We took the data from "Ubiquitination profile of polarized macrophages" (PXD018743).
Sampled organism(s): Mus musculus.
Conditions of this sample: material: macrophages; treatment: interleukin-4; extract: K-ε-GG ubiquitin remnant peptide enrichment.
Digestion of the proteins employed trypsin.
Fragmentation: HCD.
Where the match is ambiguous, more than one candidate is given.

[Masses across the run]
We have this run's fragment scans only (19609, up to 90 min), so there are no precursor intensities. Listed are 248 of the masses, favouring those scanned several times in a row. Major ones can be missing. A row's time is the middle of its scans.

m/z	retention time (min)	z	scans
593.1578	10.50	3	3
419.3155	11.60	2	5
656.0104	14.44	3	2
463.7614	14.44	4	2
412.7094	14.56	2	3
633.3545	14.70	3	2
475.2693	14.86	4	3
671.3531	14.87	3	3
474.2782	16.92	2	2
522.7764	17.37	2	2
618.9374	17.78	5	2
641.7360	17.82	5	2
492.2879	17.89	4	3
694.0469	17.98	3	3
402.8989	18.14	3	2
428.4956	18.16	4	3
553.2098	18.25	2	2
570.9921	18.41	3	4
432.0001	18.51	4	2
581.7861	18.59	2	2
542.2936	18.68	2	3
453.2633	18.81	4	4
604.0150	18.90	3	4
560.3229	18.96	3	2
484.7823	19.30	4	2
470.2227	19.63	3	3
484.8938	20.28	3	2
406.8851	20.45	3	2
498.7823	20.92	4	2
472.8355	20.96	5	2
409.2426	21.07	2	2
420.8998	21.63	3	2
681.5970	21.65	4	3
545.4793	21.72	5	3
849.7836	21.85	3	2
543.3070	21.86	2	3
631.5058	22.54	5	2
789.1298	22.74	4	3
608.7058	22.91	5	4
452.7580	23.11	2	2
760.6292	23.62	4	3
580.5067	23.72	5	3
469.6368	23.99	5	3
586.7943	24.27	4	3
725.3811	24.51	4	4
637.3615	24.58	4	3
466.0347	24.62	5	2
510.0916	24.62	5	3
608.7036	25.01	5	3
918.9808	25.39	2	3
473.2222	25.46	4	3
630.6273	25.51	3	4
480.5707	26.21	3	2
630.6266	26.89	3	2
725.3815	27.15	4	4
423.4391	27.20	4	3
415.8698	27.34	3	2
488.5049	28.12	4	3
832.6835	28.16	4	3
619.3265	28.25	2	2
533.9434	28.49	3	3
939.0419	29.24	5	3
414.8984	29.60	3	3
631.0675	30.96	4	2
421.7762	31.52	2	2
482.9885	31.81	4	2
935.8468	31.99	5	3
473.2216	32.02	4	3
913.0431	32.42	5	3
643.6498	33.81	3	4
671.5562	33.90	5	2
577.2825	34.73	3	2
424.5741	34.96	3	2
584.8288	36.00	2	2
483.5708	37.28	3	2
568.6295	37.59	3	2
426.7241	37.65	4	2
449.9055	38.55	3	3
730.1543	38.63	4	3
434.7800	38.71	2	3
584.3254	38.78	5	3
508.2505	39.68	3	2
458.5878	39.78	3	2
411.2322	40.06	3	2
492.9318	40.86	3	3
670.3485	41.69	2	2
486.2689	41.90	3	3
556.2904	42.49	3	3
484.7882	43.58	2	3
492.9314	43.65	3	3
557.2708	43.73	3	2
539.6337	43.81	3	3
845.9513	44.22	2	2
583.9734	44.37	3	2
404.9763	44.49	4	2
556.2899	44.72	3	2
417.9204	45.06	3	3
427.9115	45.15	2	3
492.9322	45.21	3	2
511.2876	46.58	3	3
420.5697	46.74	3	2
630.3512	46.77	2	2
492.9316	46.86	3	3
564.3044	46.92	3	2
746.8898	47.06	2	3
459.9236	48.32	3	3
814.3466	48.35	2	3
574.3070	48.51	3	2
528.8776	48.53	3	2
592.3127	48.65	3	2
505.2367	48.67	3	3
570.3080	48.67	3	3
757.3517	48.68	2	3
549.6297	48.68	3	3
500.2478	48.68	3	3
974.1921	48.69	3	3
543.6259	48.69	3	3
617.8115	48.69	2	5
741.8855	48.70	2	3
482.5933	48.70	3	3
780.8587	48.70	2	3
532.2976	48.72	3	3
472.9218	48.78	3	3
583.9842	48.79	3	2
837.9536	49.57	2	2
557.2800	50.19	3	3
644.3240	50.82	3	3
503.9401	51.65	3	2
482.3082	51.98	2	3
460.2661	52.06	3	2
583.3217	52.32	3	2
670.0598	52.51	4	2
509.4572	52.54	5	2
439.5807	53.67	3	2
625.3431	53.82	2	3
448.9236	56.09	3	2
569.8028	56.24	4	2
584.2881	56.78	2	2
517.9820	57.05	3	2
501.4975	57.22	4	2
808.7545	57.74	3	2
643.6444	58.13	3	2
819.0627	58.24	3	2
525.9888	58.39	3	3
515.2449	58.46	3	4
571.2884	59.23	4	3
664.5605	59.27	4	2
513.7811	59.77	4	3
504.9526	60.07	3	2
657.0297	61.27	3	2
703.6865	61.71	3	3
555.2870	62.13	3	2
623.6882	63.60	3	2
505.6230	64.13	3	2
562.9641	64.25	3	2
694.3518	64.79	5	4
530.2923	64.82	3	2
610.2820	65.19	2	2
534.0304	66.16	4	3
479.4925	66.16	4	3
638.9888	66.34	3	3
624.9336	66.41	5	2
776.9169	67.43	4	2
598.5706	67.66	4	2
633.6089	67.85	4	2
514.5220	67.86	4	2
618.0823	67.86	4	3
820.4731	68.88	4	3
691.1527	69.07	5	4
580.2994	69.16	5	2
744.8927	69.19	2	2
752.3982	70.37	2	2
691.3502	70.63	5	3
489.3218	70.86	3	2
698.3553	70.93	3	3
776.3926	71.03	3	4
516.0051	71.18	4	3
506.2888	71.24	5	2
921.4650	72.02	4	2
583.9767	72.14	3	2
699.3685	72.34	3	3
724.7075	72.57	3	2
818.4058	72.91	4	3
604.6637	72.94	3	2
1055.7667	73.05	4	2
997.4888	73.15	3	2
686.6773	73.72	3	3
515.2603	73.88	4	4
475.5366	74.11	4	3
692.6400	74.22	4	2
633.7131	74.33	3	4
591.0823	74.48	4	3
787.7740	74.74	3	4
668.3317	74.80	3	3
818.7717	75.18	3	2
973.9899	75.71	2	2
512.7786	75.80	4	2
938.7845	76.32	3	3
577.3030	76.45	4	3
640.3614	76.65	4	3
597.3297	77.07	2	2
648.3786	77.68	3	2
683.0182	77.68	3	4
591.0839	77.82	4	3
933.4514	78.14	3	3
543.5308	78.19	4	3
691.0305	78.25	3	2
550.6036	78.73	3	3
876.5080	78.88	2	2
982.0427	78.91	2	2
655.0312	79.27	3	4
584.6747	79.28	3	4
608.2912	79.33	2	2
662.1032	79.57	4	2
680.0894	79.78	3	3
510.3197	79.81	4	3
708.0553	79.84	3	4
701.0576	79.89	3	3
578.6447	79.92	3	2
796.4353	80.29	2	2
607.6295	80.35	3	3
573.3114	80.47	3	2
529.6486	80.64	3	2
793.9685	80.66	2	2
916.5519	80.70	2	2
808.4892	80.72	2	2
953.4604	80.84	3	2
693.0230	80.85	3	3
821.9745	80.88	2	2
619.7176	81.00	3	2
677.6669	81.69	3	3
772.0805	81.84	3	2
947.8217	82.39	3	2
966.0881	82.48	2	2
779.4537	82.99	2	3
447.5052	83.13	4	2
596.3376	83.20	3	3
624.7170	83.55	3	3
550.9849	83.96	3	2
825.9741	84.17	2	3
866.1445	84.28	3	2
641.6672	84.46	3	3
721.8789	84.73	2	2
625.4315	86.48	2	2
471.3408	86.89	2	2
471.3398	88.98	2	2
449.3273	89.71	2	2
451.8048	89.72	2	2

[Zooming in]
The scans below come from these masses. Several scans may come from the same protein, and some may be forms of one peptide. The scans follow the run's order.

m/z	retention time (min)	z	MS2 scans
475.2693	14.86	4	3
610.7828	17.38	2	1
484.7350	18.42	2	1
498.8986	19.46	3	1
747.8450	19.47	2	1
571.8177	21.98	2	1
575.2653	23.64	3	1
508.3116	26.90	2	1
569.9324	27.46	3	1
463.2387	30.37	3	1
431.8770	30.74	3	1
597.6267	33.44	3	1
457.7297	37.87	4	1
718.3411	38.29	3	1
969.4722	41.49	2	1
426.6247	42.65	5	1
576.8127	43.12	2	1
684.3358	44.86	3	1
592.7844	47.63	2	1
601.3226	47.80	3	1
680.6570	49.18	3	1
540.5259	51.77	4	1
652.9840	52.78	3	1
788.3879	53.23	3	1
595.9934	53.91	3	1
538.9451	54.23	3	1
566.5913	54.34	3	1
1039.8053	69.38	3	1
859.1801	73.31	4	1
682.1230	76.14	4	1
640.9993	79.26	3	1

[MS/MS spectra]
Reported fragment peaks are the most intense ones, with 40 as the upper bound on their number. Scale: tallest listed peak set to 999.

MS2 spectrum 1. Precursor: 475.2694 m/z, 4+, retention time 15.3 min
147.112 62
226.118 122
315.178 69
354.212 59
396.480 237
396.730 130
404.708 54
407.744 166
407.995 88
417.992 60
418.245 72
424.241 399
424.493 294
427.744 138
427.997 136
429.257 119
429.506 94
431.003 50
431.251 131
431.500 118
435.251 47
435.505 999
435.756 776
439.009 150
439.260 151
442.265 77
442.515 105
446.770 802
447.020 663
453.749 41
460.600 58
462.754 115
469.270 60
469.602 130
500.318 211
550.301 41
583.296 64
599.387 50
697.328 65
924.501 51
Peptide: no confident match

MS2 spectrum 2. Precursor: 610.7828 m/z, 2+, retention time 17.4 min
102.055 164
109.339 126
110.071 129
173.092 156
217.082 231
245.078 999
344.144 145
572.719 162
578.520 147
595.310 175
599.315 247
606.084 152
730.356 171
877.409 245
Peptide: DEVAEK(gg)C(cam)QK
Certainty: moderate, 75%
Other candidates: DEVAEKC(cam)QK(gg) (very low, 15%)
Source protein: DNA replication licensing factor MCM6 (Mcm6, P97311)
Matched peaks under the best match: 877.41 y6; 245.08 b2 +DE; 344.14 b3 +V; 217.08 a2; 102.06 immonium E

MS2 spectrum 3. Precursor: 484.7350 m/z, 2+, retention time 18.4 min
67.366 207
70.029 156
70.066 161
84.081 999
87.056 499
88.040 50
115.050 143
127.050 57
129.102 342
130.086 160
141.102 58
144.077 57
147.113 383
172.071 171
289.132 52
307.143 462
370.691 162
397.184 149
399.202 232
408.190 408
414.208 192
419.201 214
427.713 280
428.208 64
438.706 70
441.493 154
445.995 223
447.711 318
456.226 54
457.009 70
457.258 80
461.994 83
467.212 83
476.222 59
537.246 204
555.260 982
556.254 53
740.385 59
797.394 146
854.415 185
Peptide: NGK(gg)FTC(cam)K
Certainty: very high, 99%
Other candidates: nothing close
Source protein: Complement C1q subcomponent subunit B (C1qb, P14106)
Matched peaks: 147.11 y1 +K; 307.14 y2 +C(cam); 408.19 y3 +T; 555.26 y4 +F; 797.39 y5 +K(gg); 399.20 y5 2+; 854.42 y6 +G; 427.71 y6 2+; 172.07 b2 +NG; 414.21 b3 +K(gg); 129.10 y1-H2O; 130.09 y1-NH3; 289.13 y2-H2O; 537.25 y4-H2O; 419.20 y6-NH3 2+; 397.18 b3-NH3; 87.06 a1; 144.08 a2; 476.22 p-NH3 2+; 84.08 immonium K-NH3

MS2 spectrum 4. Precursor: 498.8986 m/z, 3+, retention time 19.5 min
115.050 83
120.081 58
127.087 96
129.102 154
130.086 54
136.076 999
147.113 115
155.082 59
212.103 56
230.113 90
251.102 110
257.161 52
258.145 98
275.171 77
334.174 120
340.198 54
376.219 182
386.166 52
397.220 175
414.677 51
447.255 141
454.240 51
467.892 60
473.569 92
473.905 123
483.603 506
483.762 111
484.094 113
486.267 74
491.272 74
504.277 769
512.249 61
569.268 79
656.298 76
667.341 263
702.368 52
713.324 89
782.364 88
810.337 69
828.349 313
Peptide: GPK(gg)GDSGDYGATQK
Certainty: very high, 98%
Other candidates: nothing close
Source protein: Complement C1q subcomponent subunit B (C1qb, P14106)
Matched peaks: 147.11 y1 +K; 275.17 y2 +Q; 376.22 y3 +T; 447.26 y4 +A; 504.28 y5 +G; 667.34 y6 +Y; 334.17 y6 2+; 782.36 y7 +D; 155.08 b2 +GP; 397.22 b3 +K(gg); 454.24 b4 +G; 569.27 b5 +D; 656.30 b6 +S; 713.32 b7 +G; 828.35 b8 +D; 414.68 b8 2+; 129.10 y1-H2O; 130.09 y1-NH3; 257.16 y2-H2O; 258.15 y2-NH3; 486.27 y5-H2O; 810.34 b8-H2O; 127.09 a2; 212.10 internal TQ-H2O; 230.11 internal TQ; 340.20 internal PK(gg); 512.25 internal PK(gg)GD; 136.08 immonium Y

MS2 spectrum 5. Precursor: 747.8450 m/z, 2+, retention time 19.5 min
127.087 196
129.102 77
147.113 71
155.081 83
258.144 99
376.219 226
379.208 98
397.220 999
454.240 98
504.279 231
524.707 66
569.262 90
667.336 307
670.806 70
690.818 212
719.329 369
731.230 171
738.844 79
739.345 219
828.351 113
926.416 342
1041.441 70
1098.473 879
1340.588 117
The same neutral mass as scan 4, in a different charge state and at about the same time. The peaks in common include that scan's b3, b4, b5, b8, y1, y3, y5 and y6.
Peptide: GPK(gg)GDSGDYGATQK
Certainty: very high, 99%
Other candidates: nothing close
Source protein: Complement C1q subcomponent subunit B (C1qb, P14106)
Matched peaks: 147.11 y1 +K; 376.22 y3 +TQ; 504.28 y5 +GA; 667.34 y6 +Y; 926.42 y9 +SGD; 1041.44 y10 +D; 1098.47 y11 +G; 1340.59 y12 +K(gg); 670.81 y12 2+; 719.33 y13 2+ +P; 155.08 b2 +GP; 397.22 b3 +K(gg); 454.24 b4 +G; 569.26 b5 +D; 828.35 b8 +SGD; 129.10 y1-H2O; 258.14 y2-NH3; 379.21 b3-H2O; 127.09 a2; 738.84 p-H2O 2+; 739.35 p-NH3 2+

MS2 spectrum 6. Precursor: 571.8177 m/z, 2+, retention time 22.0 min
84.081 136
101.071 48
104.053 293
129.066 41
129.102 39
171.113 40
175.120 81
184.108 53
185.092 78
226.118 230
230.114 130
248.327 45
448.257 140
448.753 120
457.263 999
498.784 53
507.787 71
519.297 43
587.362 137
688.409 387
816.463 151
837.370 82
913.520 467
Peptide: GATPQTGLK(gg)R
Certainty: very high, 99%
Other candidates: nothing close
Source protein: Probable U3 small nucleolar RNA-associated protein 11 (Utp11, Q9CZJ1)
Matched peaks: 175.12 y1 +R; 587.36 y4 +GLK(gg); 688.41 y5 +T; 816.46 y6 +Q; 913.52 y7 +P; 457.26 y7 2+; 507.79 y8 2+ +T; 129.07 b2 +GA; 230.11 b3 +T; 448.26 y7-H2O 2+; 448.75 y7-NH3 2+; 498.78 y8-H2O 2+; 101.07 a2; 171.11 internal GL; 226.12 internal PQ

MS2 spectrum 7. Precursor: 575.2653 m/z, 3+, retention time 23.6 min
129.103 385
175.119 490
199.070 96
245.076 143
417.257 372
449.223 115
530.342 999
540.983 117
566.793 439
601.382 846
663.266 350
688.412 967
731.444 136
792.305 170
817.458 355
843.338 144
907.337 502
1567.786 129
Peptide: KM(ox)EEEEDESALK(gg)R
Certainty: very high, 99%
Other candidates: nothing close
Source protein: DNA replication licensing factor MCM6 (Mcm6, P97311)
Matched peaks: 175.12 y1 +R; 417.26 y2 +K(gg); 530.34 y3 +L; 601.38 y4 +A; 688.41 y5 +S; 817.46 y6 +E; 663.27 b5; 792.31 b6 +E; 907.34 b7 +D; 843.34 b7-CH4SO; 245.08 internal ED

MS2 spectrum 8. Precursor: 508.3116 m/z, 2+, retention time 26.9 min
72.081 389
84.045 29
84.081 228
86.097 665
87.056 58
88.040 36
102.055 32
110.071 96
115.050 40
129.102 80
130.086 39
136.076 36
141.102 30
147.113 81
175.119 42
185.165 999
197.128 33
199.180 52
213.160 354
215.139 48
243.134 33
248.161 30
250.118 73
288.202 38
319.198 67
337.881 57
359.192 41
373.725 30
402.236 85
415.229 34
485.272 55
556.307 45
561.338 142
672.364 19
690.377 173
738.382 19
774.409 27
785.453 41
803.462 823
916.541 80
Peptide: VILEK(gg)ATK
Certainty: very high, 99%
Other candidates: nothing close
Source protein: Pre-mRNA-splicing factor SYF1 (Xab2, Q9DCD2)
Matched peaks: 147.11 y1 +K; 248.16 y2 +T; 319.20 y3 +A; 561.34 y4 +K(gg); 690.38 y5 +E; 803.46 y6 +L; 402.24 y6 2+; 916.54 y7 +I; 213.16 b2 +VI; 129.10 y1-H2O; 130.09 y1-NH3; 672.36 y5-H2O; 785.45 y6-H2O; 185.17 a2; 215.14 internal LE-CO; 243.13 internal LE; 415.23 internal K(gg)AT; 485.27 internal LEK(gg); 556.31 internal LEK(gg)A; 72.08 immonium V; 84.05 immonium E-H2O; 84.08 immonium K-NH3; 86.10 immonium L/I; 102.06 immonium E

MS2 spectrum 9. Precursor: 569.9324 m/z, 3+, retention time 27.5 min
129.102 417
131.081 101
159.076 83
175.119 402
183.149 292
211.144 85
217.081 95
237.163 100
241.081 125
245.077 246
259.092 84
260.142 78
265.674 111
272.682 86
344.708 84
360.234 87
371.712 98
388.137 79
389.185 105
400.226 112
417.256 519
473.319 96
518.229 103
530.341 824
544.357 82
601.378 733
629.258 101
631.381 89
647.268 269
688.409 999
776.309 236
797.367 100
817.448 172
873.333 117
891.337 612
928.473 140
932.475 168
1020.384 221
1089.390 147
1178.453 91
Relative to scan 7, this peptide measures about 16.00 Da lighter. Shared peaks include that scan's y1, y2, y3, y4, y5 and y6. Moved by the same mass: that scan's b5 to 647.27, b6 to 776.31, b7 to 891.34.
Peptide: KMEEEEDESALK(gg)R
Certainty: very high, 99%
Other candidates: nothing close
Source protein: DNA replication licensing factor MCM6 (Mcm6, P97311)
Matched peaks: 175.12 y1 +R; 417.26 y2 +K(gg); 530.34 y3 +L; 265.67 y3 2+; 601.38 y4 +A; 688.41 y5 +S; 344.71 y5 2+; 817.45 y6 +E; 932.48 y7 +D; 260.14 b2 +KM; 389.19 b3 +E; 518.23 b4 +E; 647.27 b5 +E; 776.31 b6 +E; 891.34 b7 +D; 1020.38 b8 +E; 1178.45 b10 +SA; 400.23 y2-NH3; 629.26 b5-H2O; 873.33 b7-H2O; 1089.39 b9-H2O; 131.08 internal SA-CO; 159.08 internal SA; 217.08 internal ES; 241.08 internal EE-H2O; 245.08 internal ED; 259.09 internal EE; 388.14 internal EEE

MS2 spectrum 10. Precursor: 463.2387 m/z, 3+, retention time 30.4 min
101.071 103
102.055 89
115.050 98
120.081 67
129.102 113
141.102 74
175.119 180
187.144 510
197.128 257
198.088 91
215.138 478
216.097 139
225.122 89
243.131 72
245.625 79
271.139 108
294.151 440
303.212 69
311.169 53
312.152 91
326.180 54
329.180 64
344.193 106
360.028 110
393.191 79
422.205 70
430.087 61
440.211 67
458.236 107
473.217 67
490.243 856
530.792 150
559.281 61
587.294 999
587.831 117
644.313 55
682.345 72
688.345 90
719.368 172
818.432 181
Peptide: ELSQK(gg)TPPSMR
Certainty: very high, 99%
Other candidates: nothing close
Source protein: Actin-like protein 6A (Actl6a, Q9Z2N8) (or a close relative)
Matched peaks: 175.12 y1 +R; 393.19 y3 +SM; 490.24 y4 +P; 245.63 y4 2+; 587.29 y5 +P; 294.15 y5 2+; 688.35 y6 +T; 243.13 b2 +EL; 473.22 y4-NH3; 225.12 b2-H2O; 312.15 b3-H2O; 440.21 b4-H2O; 682.35 b5-H2O; 102.06 a1; 215.14 a2; 198.09 internal SQ-H2O; 216.10 internal SQ; 311.17 internal LSQ-H2O; 326.18 internal K(gg)T-H2O; 329.18 internal LSQ; 344.19 internal K(gg)T; 458.24 internal SQK(gg); 559.28 internal SQK(gg)T; 101.07 immonium Q

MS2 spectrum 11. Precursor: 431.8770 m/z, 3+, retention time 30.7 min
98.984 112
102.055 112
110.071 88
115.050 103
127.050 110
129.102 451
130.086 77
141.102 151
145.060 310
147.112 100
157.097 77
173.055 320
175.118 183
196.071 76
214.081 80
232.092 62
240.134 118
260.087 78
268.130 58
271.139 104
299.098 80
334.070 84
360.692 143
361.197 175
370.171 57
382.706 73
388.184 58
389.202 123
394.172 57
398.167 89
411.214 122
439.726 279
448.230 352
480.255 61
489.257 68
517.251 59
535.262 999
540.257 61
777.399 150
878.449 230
Peptide: DGSGVTK(gg)SSWR
Certainty: very high, 99%
Other candidates: nothing close
Source protein: DNA replication licensing factor MCM6 (Mcm6, P97311)
Matched peaks: 175.12 y1 +R; 361.20 y2 +W; 448.23 y3 +S; 535.26 y4 +S; 777.40 y5 +K(gg); 389.20 y5 2+; 878.45 y6 +T; 439.73 y6 2+; 489.26 y7 2+ +V; 173.06 b2 +DG; 260.09 b3 +S; 517.25 y4-H2O; 480.26 y7-H2O 2+; 299.10 b4-H2O; 398.17 b5-H2O; 145.06 a2; 232.09 a3; 129.10 internal GV-CO; 157.10 internal GV

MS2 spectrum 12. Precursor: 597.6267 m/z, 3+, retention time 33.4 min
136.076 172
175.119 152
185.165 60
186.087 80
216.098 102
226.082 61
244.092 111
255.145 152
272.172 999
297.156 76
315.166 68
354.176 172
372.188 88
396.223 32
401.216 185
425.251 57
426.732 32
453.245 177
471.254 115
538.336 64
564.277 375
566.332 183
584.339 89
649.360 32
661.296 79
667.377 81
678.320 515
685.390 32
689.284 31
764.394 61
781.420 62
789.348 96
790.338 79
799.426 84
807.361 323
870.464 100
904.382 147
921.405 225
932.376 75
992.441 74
Peptide: EK(gg)VITNANENYEPR
Certainty: very high, 99%
Other candidates: nothing close
Source protein: Complement C1q subcomponent subunit B (C1qb, P14106)
Matched peaks: 175.12 y1 +R; 272.17 y2 +P; 401.22 y3 +E; 564.28 y4 +Y; 678.32 y5 +N; 807.36 y6 +E; 921.41 y7 +N; 992.44 y8 +A; 372.19 b2 +EK(gg); 471.25 b3 +V; 584.34 b4 +I; 685.39 b5 +T; 799.43 b6 +N; 870.46 b7 +A; 255.15 y2-NH3; 661.30 y5-NH3; 789.35 y6-H2O; 790.34 y6-NH3; 904.38 y7-NH3; 354.18 b2-H2O; 453.25 b3-H2O; 566.33 b4-H2O; 667.38 b5-H2O; 781.42 b6-H2O; 426.73 b7-H2O 2+; 186.09 internal NA; 216.10 internal TN; 226.08 internal NE-H2O; 244.09 internal NE; 136.08 immonium Y

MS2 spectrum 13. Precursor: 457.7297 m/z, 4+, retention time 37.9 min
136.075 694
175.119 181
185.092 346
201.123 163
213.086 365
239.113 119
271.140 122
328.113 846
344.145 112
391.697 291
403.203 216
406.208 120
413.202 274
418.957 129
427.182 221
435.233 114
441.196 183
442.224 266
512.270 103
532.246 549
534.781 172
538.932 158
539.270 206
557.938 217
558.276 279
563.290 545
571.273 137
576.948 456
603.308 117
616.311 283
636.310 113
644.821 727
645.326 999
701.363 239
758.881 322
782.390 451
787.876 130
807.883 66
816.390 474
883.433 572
Peptide: VPDDIYK(gg)THLENNR
Certainty: very high, 99%
Other candidates: nothing close
Source protein: 26S proteasome non-ATPase regulatory subunit 2 (Psmd2, Q8VDM4)
Matched peaks: 175.12 y1 +R; 403.20 y3 +NN; 532.25 y4 +E; 645.33 y5 +L; 782.39 y6 +H; 391.70 y6 2+; 883.43 y7 +T; 442.22 y7 2+; 563.29 y8 2+ +K(gg); 644.82 y9 2+ +Y; 701.36 y10 2+ +I; 758.88 y11 2+ +D; 816.39 y12 2+ +D; 576.95 y13 3+ +P; 427.18 b4; 636.31 y9-NH3 2+; 807.88 y12-NH3 2+; 185.09 internal PD-CO; 213.09 internal PD; 239.11 internal TH; 328.11 internal PDD; 344.15 internal DDI; 406.21 internal YK(gg); 441.20 internal PDDI; 136.08 immonium Y

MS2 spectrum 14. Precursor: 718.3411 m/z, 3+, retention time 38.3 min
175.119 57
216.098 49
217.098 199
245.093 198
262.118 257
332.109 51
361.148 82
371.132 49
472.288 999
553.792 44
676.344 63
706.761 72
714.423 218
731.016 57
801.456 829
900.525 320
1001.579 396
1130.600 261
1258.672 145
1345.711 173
Peptide: FNGSSEDASQETVSK(gg)PSLR
Certainty: very high, 99%
Other candidates: nothing close
Source protein: DNA replication licensing factor MCM6 (Mcm6, P97311)
Matched peaks: 175.12 y1 +R; 472.29 y4 +PSL; 714.42 y5 +K(gg); 801.46 y6 +S; 900.53 y7 +V; 1001.58 y8 +T; 1258.67 y10 +QE; 1345.71 y11 +S; 262.12 b2 +FN; 245.09 b2-NH3; 216.10 internal SQ; 332.11 internal SED

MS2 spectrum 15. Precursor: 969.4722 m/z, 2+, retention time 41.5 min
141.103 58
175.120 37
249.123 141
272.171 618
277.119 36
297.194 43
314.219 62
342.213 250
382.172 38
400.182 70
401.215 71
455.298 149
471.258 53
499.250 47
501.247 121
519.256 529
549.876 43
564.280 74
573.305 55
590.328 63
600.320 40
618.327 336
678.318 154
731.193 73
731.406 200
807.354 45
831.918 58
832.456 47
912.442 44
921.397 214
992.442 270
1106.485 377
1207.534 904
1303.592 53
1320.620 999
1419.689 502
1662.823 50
Compared with scan 12, this peptide measures about 147.07 Da heavier. Recurring here: scan 12's y1, y2, y3, y4, y5, y6, y7 and y8. Moved by the same mass: that scan's b2 to 519.26 (b3 here), b3 to 618.33 (b4 here), b4 to 731.41 (b5 here), b5 to 832.46 (b6 here).
Peptide: FEK(gg)VITNANENYEPR
Certainty: very high, 99%
Other candidates: nothing close
Source protein: Complement C1q subcomponent subunit B (C1qb, P14106)
Matched peaks: 175.12 y1 +R; 272.17 y2 +P; 401.22 y3 +E; 564.28 y4 +Y; 678.32 y5 +N; 807.35 y6 +E; 921.40 y7 +N; 992.44 y8 +A; 1106.49 y9 +N; 1207.53 y10 +T; 1320.62 y11 +I; 1419.69 y12 +V; 277.12 b2 +FE; 519.26 b3 +K(gg); 618.33 b4 +V; 731.41 b5 +I; 832.46 b6 +T; 1303.59 y11-NH3; 501.25 b3-H2O; 600.32 b4-H2O; 249.12 a2; 590.33 a4; 314.22 internal K(gg)V-CO; 342.21 internal K(gg)V; 455.30 internal K(gg)VI; 471.26 internal EK(gg)V

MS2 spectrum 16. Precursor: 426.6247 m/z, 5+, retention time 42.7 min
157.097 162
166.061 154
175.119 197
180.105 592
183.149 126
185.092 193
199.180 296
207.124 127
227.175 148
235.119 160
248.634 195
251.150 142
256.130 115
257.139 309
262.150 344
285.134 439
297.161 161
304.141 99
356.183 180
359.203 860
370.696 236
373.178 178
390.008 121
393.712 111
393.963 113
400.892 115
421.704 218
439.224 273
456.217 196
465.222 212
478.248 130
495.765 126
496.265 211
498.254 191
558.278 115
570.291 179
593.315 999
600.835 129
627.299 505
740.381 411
Peptide: SPHVHHFSPIIHFPHPSR
Certainty: very high, 99%
Other candidates: nothing close
Source protein: Torsin-2A (Tor2a, Q8R1J9)
Matched peaks: 175.12 y1 +R; 262.15 y2 +S; 359.20 y3 +P; 180.11 y3 2+; 496.27 y4 +H; 248.63 y4 2+; 593.32 y5 +P; 297.16 y5 2+; 740.38 y6 +F; 370.70 y6 2+; 439.22 y7 2+ +H; 495.77 y8 2+ +I; 600.84 y10 2+ +PI; 400.89 y10 3+; 185.09 b2 +SP; 558.28 b5 +HVH; 421.70 b7 2+ +HF; 465.22 b8 2+ +S; 570.29 b10 2+ +PI; 478.25 y4-H2O; 304.14 b3-H2O; 456.22 b8-H2O 2+; 157.10 a2; 199.18 internal II-CO; 207.12 internal PH-CO; 227.18 internal II; 235.12 internal PH; 251.15 internal IH; 257.14 internal HF-CO; 285.13 internal HF

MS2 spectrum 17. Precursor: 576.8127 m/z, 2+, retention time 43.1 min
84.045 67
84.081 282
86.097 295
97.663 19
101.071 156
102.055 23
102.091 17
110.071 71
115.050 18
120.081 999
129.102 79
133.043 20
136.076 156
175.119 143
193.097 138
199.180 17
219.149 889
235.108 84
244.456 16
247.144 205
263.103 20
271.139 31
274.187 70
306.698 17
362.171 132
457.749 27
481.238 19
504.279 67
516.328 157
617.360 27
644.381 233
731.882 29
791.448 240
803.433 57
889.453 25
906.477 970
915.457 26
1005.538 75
Peptide: FVDFQK(gg)VR
Certainty: very high, 99%
Other candidates: nothing close
Source protein: DNA replication licensing factor MCM6 (Mcm6, P97311)
Matched peaks: 175.12 y1 +R; 274.19 y2 +V; 516.33 y3 +K(gg); 644.38 y4 +Q; 791.45 y5 +F; 906.48 y6 +D; 1005.54 y7 +V; 247.14 b2 +FV; 362.17 b3 +D; 889.45 y6-NH3; 481.24 b7-NH3 2+; 219.15 a2; 235.11 internal DF-CO; 263.10 internal DF; 84.05 immonium Q-NH3; 101.07 immonium Q; 120.08 immonium F

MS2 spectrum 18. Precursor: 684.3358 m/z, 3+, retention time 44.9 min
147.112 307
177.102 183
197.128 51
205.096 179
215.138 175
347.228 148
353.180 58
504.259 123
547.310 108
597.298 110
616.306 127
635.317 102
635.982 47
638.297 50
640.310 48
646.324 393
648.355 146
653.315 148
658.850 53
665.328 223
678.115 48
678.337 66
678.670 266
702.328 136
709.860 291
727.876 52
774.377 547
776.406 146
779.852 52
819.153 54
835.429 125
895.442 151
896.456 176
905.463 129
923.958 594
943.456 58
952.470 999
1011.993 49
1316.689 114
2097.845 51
Peptide: FGGK(gg)ELRDEEQTAESIK
Certainty: high, 90%
Other candidates: nothing close
Source protein: DNA replication licensing factor MCM6 (Mcm6, P97311)
Matched peaks: 147.11 y1 +K; 347.23 y3 +SI; 547.31 y5 +AE; 648.36 y6 +T; 776.41 y7 +Q; 905.46 y8 +E; 653.32 y11 2+ +RDE; 709.86 y12 2+ +L; 774.38 y13 2+ +E; 895.44 y14 2+ +K(gg); 597.30 y14 3+; 923.96 y15 2+ +G; 616.31 y15 3+; 952.47 y16 2+ +G; 635.32 y16 3+; 205.10 b2 +FG; 504.26 b4 +GK(gg); 638.30 b10 2+; 702.33 b11 2+ +Q; 943.46 y16-H2O 2+; 779.85 b13-NH3 2+; 177.10 a2; 678.34 p-H2O 3+; 678.67 p-NH3 3+

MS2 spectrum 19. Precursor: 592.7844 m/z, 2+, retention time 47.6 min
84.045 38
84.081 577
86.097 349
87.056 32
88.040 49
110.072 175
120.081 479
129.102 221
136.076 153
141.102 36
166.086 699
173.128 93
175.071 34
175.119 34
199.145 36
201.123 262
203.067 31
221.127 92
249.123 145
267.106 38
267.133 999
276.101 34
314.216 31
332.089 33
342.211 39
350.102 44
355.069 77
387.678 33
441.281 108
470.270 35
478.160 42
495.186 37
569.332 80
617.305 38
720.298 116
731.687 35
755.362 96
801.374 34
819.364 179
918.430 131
Peptide: DSM(ox)QK(gg)VVTF
Certainty: very high, 99%
Other candidates: nothing close
Source protein: Complement C1q subcomponent subunit B (C1qb, P14106)
Matched peaks: 166.09 y1 +F; 267.13 y2 +T; 203.07 b2 +DS; 350.10 b3 +M(ox); 478.16 b4 +Q; 720.30 b5 +K(gg); 819.36 b6 +V; 918.43 b7 +V; 249.12 y2-H2O; 332.09 b3-H2O; 88.04 a1; 175.07 a2; 173.13 internal VT-CO; 199.15 internal VV; 201.12 internal VT; 276.10 internal M(ox)Q; 314.22 internal K(gg)V-CO; 342.21 internal K(gg)V; 441.28 internal K(gg)VV; 470.27 internal QK(gg)V; 617.31 internal M(ox)QK(gg)V; 84.05 immonium Q-NH3; 120.08 immonium F

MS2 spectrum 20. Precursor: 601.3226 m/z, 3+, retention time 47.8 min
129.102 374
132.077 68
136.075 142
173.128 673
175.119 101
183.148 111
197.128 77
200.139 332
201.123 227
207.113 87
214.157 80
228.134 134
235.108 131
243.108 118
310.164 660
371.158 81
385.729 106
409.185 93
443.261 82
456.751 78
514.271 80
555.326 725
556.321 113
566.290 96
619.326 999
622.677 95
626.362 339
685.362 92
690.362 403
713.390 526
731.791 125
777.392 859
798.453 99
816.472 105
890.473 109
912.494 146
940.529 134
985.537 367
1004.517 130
Peptide: SLK(gg)QNINLSAPIM(ox)SR
Certainty: very high, 99%
Other candidates: nothing close
Source protein: DNA replication licensing factor MCM6 (Mcm6, P97311)
Matched peaks: 175.12 y1 +R; 409.19 y3 +M(ox)S; 619.33 y5 +PI; 310.16 y5 2+; 690.36 y6 +A; 777.39 y7 +S; 890.47 y8 +L; 1004.52 y9 +N; 201.12 b2 +SL; 443.26 b3 +K(gg); 685.36 b5 +QN; 798.45 b6 +I; 912.49 b7 +N; 456.75 b7 2+; 555.33 y5-CH4SO; 626.36 y6-CH4SO; 713.39 y7-CH4SO; 173.13 a2; 200.14 internal NI-CO; 228.13 internal NI; 243.11 internal QN

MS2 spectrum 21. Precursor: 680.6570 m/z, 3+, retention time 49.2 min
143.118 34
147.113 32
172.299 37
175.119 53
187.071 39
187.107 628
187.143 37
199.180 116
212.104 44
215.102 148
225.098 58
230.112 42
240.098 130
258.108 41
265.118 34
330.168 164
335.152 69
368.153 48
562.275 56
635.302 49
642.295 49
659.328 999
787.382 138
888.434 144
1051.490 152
Peptide: DVEQQFK(gg)YTQPNIC(cam)R
Certainty: very high, 99%
Other candidates: nothing close
Source protein: DNA replication licensing factor MCM6 (Mcm6, P97311)
Matched peaks: 175.12 y1 +R; 335.15 y2 +C(cam); 562.28 y4 +NI; 659.33 y5 +P; 330.17 y5 2+; 787.38 y6 +Q; 888.43 y7 +T; 1051.49 y8 +Y; 215.10 b2 +DV; 642.30 y5-NH3; 187.11 a2; 212.10 internal PN; 230.11 internal TQ; 240.10 internal EQ-H2O; 258.11 internal EQ; 265.12 internal YT

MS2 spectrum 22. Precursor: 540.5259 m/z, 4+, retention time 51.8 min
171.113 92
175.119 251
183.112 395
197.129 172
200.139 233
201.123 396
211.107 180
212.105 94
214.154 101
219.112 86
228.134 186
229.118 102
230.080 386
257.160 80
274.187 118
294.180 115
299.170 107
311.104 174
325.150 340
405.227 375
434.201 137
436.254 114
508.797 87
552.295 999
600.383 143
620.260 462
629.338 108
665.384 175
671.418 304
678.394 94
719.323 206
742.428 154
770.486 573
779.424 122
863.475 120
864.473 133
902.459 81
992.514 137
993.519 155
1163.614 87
Peptide: QLAQYHAK(gg)DPNNLFMVR
Certainty: high, 90%
Other candidates: nothing close
Source protein: 26S proteasome non-ATPase regulatory subunit 2 (Psmd2, Q8VDM4)
Matched peaks: 175.12 y1 +R; 274.19 y2 +V; 405.23 y3 +M; 552.30 y4 +F; 665.38 y5 +L; 779.42 y6 +N; 257.16 y2-NH3; 214.15 a2

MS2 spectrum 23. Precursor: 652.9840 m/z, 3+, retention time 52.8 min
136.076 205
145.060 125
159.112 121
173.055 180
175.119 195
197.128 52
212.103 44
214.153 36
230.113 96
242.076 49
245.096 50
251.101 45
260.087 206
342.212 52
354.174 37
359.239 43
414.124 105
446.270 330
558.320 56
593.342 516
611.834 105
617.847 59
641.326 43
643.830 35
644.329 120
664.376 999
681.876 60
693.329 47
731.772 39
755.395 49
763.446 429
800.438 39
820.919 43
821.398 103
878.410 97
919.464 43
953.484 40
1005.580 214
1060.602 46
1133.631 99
Peptide: GDSGDYGATQK(gg)VAFSALR
Certainty: very high, 99%
Other candidates: nothing close
Source protein: Complement C1q subcomponent subunit B (C1qb, P14106)
Matched peaks: 175.12 y1 +R; 359.24 y3 +AL; 446.27 y4 +S; 593.34 y5 +F; 664.38 y6 +A; 763.45 y7 +V; 1005.58 y8 +K(gg); 1133.63 y9 +Q; 617.85 y10 2+ +T; 681.88 y12 2+ +GA; 820.92 y14 2+ +DY; 173.06 b2 +GD; 260.09 b3 +S; 342.21 y3-NH3; 558.32 y9-H2O 2+; 242.08 b3-H2O; 414.12 b5-H2O; 145.06 a2; 212.10 internal TQ-H2O; 230.11 internal TQ; 136.08 immonium Y

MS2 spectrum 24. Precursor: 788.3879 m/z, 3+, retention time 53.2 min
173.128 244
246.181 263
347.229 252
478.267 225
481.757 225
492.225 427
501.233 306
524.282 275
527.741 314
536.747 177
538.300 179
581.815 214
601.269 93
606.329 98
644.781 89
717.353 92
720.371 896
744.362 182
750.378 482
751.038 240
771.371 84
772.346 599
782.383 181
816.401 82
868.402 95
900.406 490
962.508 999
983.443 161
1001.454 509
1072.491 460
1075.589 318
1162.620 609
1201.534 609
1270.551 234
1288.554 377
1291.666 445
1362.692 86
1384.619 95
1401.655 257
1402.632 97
Peptide: ELRDEEQTAESIK(gg)NQMTVK
Certainty: very high, 99%
Other candidates: nothing close
Source protein: DNA replication licensing factor MCM6 (Mcm6, P97311)
Matched peaks: 246.18 y2 +VK; 347.23 y3 +T; 478.27 y4 +M; 606.33 y5 +Q; 720.37 y6 +N; 962.51 y7 +K(gg); 481.76 y7 2+; 1075.59 y8 +I; 538.30 y8 2+; 1162.62 y9 +S; 581.82 y9 2+; 1291.67 y10 +E; 1362.69 y11 +A; 772.35 b6; 900.41 b7 +Q; 1001.45 b8 +T; 501.23 b8 2+; 1072.49 b9 +A; 536.75 b9 2+; 1201.53 b10 +E; 601.27 b10 2+; 1288.55 b11 +S; 644.78 b11 2+; 1401.66 b12 +I; 983.44 b8-H2O; 492.23 b8-H2O 2+; 527.74 b9-H2O 2+; 1270.55 b11-H2O; 1384.62 b12-NH3; 782.38 p-H2O 3+

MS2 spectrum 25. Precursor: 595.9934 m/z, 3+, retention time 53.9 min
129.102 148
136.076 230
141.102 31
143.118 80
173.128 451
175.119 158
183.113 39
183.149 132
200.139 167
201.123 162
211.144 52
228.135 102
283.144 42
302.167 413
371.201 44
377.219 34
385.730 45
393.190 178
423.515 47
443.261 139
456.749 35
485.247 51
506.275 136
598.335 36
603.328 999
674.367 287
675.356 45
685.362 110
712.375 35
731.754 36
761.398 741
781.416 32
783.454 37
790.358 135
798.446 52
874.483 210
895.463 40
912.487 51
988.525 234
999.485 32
Compared with scan 20, the neutral mass is about 15.99 Da lighter. The peaks in common include scan 20's b2, b3, b5, b6, b7, b7 2+ and y1. Shifted by that mass, divided by the ion's charge: that scan's y3 to 393.19, y5 to 603.33, y5 2+ to 302.17, y6 to 674.37, y7 to 761.40.
Peptide: SLK(gg)QNINLSAPIMSR
Certainty: very high, 99%
Other candidates: nothing close
Source protein: DNA replication licensing factor MCM6 (Mcm6, P97311)
Matched peaks: 175.12 y1 +R; 393.19 y3 +MS; 506.28 y4 +I; 603.33 y5 +P; 302.17 y5 2+; 674.37 y6 +A; 761.40 y7 +S; 874.48 y8 +L; 988.53 y9 +N; 201.12 b2 +SL; 443.26 b3 +K(gg); 685.36 b5 +QN; 798.45 b6 +I; 912.49 b7 +N; 456.75 b7 2+; 183.11 b2-H2O; 781.42 b6-NH3; 895.46 b7-NH3; 173.13 a2; 183.15 internal PI-CO; 200.14 internal NI-CO; 211.14 internal PI; 228.14 internal NI; 371.20 internal K(gg)Q; 485.25 internal K(gg)QN

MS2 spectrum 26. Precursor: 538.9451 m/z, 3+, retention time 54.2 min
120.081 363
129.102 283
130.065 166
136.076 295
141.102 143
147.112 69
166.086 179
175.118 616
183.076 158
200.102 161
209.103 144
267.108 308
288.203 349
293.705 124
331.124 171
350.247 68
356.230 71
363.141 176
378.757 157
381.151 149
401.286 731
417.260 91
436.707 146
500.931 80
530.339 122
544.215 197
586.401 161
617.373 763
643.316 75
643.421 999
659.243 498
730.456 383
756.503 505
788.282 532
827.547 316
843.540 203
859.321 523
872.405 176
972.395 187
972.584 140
Peptide: HENYDEALK(gg)LLR
Certainty: very high, 99%
Other candidates: nothing close
Source protein: Pre-mRNA-splicing factor SYF1 (Xab2, Q9DCD2)
Matched peaks: 175.12 y1 +R; 288.20 y2 +L; 401.29 y3 +L; 643.42 y4 +K(gg); 756.50 y5 +L; 378.76 y5 2+; 827.55 y6 +A; 267.11 b2 +HE; 381.15 b3 +N; 544.22 b4 +Y; 659.24 b5 +D; 788.28 b6 +E; 859.32 b7 +A; 972.40 b8 +L; 363.14 b3-H2O; 356.23 internal LK(gg); 136.08 immonium Y

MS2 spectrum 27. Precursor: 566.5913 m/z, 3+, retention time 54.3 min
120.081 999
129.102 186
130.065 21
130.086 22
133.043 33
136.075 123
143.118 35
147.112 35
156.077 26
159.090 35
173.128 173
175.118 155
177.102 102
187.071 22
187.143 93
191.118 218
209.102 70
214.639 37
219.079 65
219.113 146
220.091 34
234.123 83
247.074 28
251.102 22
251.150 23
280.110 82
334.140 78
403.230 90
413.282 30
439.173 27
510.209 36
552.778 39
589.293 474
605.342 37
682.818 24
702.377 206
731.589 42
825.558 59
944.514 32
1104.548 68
Peptide: FADMEC(cam)K(gg)LGEIDR
Certainty: very high, 99%
Other candidates: nothing close
Source protein: Pre-mRNA-splicing factor SYF1 (Xab2, Q9DCD2)
Matched peaks: 175.12 y1 +R; 403.23 y3 +ID; 589.29 y5 +GE; 702.38 y6 +L; 944.51 y7 +K(gg); 1104.55 y8 +C(cam); 552.78 y8 2+; 682.82 y10 2+ +ME; 219.11 b2 +FA; 334.14 b3 +D; 191.12 a2; 187.07 internal AD; 219.08 internal DM-CO; 247.07 internal DM; 120.08 immonium F; 133.04 immonium C(cam)

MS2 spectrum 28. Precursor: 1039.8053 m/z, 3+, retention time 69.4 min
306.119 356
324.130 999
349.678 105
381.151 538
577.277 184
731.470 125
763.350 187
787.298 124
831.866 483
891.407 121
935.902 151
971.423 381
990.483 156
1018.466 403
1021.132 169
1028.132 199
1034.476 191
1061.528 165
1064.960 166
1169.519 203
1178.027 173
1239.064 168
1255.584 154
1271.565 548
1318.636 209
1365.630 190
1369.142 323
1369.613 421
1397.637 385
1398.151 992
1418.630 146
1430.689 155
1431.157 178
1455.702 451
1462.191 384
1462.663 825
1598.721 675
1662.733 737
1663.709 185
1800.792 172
Peptide: GHEGPVWQVAWAHPM(ox)YGNILASC(cam)SYDR
Certainty: very high, 99%
Other candidates: nothing close
Source protein: Protein SEC13 homolog (Sec13, Q9D1M0)
Matched peaks: 787.30 y6; 971.42 y8 +LA; 1255.58 y11 +GNI; 1418.63 y12 +Y; 1662.73 y14 +PM(ox); 831.87 y14 2+; 935.90 y16 2+ +AH; 1178.03 y20 2+; 1369.14 y23 2+ +PVW; 1397.64 y24 2+ +G; 1462.19 y25 2+ +E; 324.13 b3 +GHE; 381.15 b4 +G; 577.28 b6 +PV; 763.35 b7 +W; 891.41 b8 +Q; 990.48 b9 +V; 1061.53 b10 +A; 1318.64 b12 +WA; 1455.70 b13 +H; 1598.72 y14-CH4SO; 1169.52 y20-NH3 2+; 306.12 b3-H2O

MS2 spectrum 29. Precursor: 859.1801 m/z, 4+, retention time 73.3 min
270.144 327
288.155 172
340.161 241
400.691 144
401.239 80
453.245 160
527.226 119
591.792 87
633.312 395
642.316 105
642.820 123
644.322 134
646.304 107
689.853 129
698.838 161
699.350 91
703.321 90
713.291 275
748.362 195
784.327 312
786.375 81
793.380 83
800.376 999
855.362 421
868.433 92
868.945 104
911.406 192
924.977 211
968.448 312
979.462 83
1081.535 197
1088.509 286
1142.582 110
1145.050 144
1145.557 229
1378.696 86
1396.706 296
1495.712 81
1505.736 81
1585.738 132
Peptide: LGQHAHPFFFTIPQNLPC(cam)SVTLQPGPEDTGK
Certainty: high, 90%
Other candidates: nothing close
Source protein: Beta-arrestin-2 (Arrb2, Q91YI4)
Matched peaks: 646.30 y6; 703.32 y7 +G; 800.38 y8 +P; 400.69 y8 2+; 1585.74 y15; 793.38 y15 2+; 644.32 b6; 591.79 b10 2+; 642.32 b11 2+ +T; 1396.71 b12 +I; 868.43 b15 2+ +PQN; 924.98 b16 2+ +L; 288.16 y3-NH3; 911.41 y9-NH3; 633.31 b11-H2O 2+; 1378.70 b12-H2O; 689.85 b12-H2O 2+; 1088.51 b19-NH3 2+; 340.16 internal PQN; 401.24 internal SVTL; 453.25 internal IPQN; 642.82 b11 2+ isotope

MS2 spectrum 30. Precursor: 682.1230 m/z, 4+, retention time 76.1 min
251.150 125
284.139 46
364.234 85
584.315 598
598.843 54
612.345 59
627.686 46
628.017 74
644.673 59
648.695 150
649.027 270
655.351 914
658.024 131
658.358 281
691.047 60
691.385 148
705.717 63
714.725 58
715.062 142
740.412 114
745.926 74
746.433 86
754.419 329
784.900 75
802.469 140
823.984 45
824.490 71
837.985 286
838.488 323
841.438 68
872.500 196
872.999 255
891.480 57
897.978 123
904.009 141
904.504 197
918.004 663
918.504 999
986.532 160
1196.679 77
Peptide: ALGVRDLSYRLVFLAC(cam)HVAPTNPR
Certainty: high, 90%
Other candidates: nothing close
Source protein: DNA replication licensing factor MCM6 (Mcm6, P97311)
Matched peaks: 584.32 y5; 655.35 y6 +A; 754.42 y7 +V; 891.48 y8 +H; 612.35 b6; 745.93 b13 2+; 802.47 b14 2+ +L; 837.99 b15 2+ +A; 918.00 b16 2+ +C(cam); 986.53 b17 2+ +H; 658.02 b17 3+; 691.05 b18 3+ +V; 714.73 b19 3+ +A; 658.36 b17 3+ isotope; 715.06 b19 3+ isotope; 746.43 b13 2+ isotope; 838.49 b15 2+ isotope; 918.50 b16 2+ isotope

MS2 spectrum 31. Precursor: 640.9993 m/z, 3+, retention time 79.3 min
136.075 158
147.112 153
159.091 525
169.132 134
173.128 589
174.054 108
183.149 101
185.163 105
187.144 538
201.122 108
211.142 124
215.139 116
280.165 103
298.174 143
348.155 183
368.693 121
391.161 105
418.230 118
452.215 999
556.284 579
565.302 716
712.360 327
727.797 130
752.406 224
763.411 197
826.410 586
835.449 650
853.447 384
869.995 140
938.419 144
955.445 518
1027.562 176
Peptide: none found

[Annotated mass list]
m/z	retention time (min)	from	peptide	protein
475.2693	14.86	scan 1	unlabelled	-
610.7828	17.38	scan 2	DEVAEK(gg)C(cam)QK (site uncertain)	Mcm6
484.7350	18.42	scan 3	NGK(gg)FTC(cam)K	C1qb
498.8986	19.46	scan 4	GPK(gg)GDSGDYGATQK	C1qb
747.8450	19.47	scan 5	GPK(gg)GDSGDYGATQK	C1qb
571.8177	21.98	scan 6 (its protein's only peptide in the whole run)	GATPQTGLK(gg)R	Utp11 (rests on one peptide)
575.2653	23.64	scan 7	KM(ox)EEEEDESALK(gg)R	Mcm6
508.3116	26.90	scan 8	VILEK(gg)ATK	Xab2
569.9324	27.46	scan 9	KMEEEEDESALK(gg)R	Mcm6
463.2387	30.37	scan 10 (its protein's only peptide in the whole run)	ELSQK(gg)TPPSMR	Actl6a (or a close relative) (rests on one peptide)
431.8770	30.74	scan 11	DGSGVTK(gg)SSWR	Mcm6
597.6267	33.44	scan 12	EK(gg)VITNANENYEPR	C1qb
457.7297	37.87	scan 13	VPDDIYK(gg)THLENNR	Psmd2
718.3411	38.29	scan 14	FNGSSEDASQETVSK(gg)PSLR	Mcm6
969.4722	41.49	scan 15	FEK(gg)VITNANENYEPR	C1qb
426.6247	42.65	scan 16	SPHVHHFSPIIHFPHPSR	Tor2a
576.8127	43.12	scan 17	FVDFQK(gg)VR	Mcm6
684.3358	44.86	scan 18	FGGK(gg)ELRDEEQTAESIK	Mcm6
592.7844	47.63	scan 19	DSM(ox)QK(gg)VVTF	C1qb
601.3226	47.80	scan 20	SLK(gg)QNINLSAPIM(ox)SR	Mcm6
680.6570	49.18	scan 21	DVEQQFK(gg)YTQPNIC(cam)R	Mcm6
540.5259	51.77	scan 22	QLAQYHAK(gg)DPNNLFMVR	Psmd2
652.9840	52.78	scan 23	GDSGDYGATQK(gg)VAFSALR	C1qb
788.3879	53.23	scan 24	ELRDEEQTAESIK(gg)NQMTVK	Mcm6
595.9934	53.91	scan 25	SLK(gg)QNINLSAPIMSR	Mcm6
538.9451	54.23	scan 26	HENYDEALK(gg)LLR	Xab2
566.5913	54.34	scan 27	FADMEC(cam)K(gg)LGEIDR	Xab2
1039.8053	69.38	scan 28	GHEGPVWQVAWAHPM(ox)YGNILASC(cam)SYDR	Sec13
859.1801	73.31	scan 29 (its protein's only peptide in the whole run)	LGQHAHPFFFTIPQNLPC(cam)SVTLQPGPEDTGK	Arrb2 (rests on one peptide)
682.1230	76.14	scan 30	ALGVRDLSYRLVFLAC(cam)HVAPTNPR	Mcm6
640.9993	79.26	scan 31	unlabelled	-

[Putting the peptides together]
- Scans 2, 7, 9, 11, 14, 17, 18, 20, 21, 24, 25 and 30: 10 peptides of DNA replication licensing factor MCM6 (Mcm6, P97311). These scans cover residues 20-28, 167-181, 200-207, 286-332, 515-529, 605-615, 696-714 and 733-745 of its 821 residues.
- Scans 3, 4, 5, 12, 15, 19 and 23: 6 peptides of Complement C1q subcomponent subunit B (C1qb, P14106). These scans cover residues 106-126, 140-161 and 189-197 of its 253 residues.
- Scans 8, 26 and 27: 3 peptides of Pre-mRNA-splicing factor SYF1 (Xab2, Q9DCD2). These scans cover residues 416-423, 446-457 and 671-683 of its 855 residues.
- Scans 13 and 22: 2 peptides of 26S proteasome non-ATPase regulatory subunit 2 (Psmd2, Q8VDM4). These scans cover residues 344-357 and 747-763 of its 908 residues.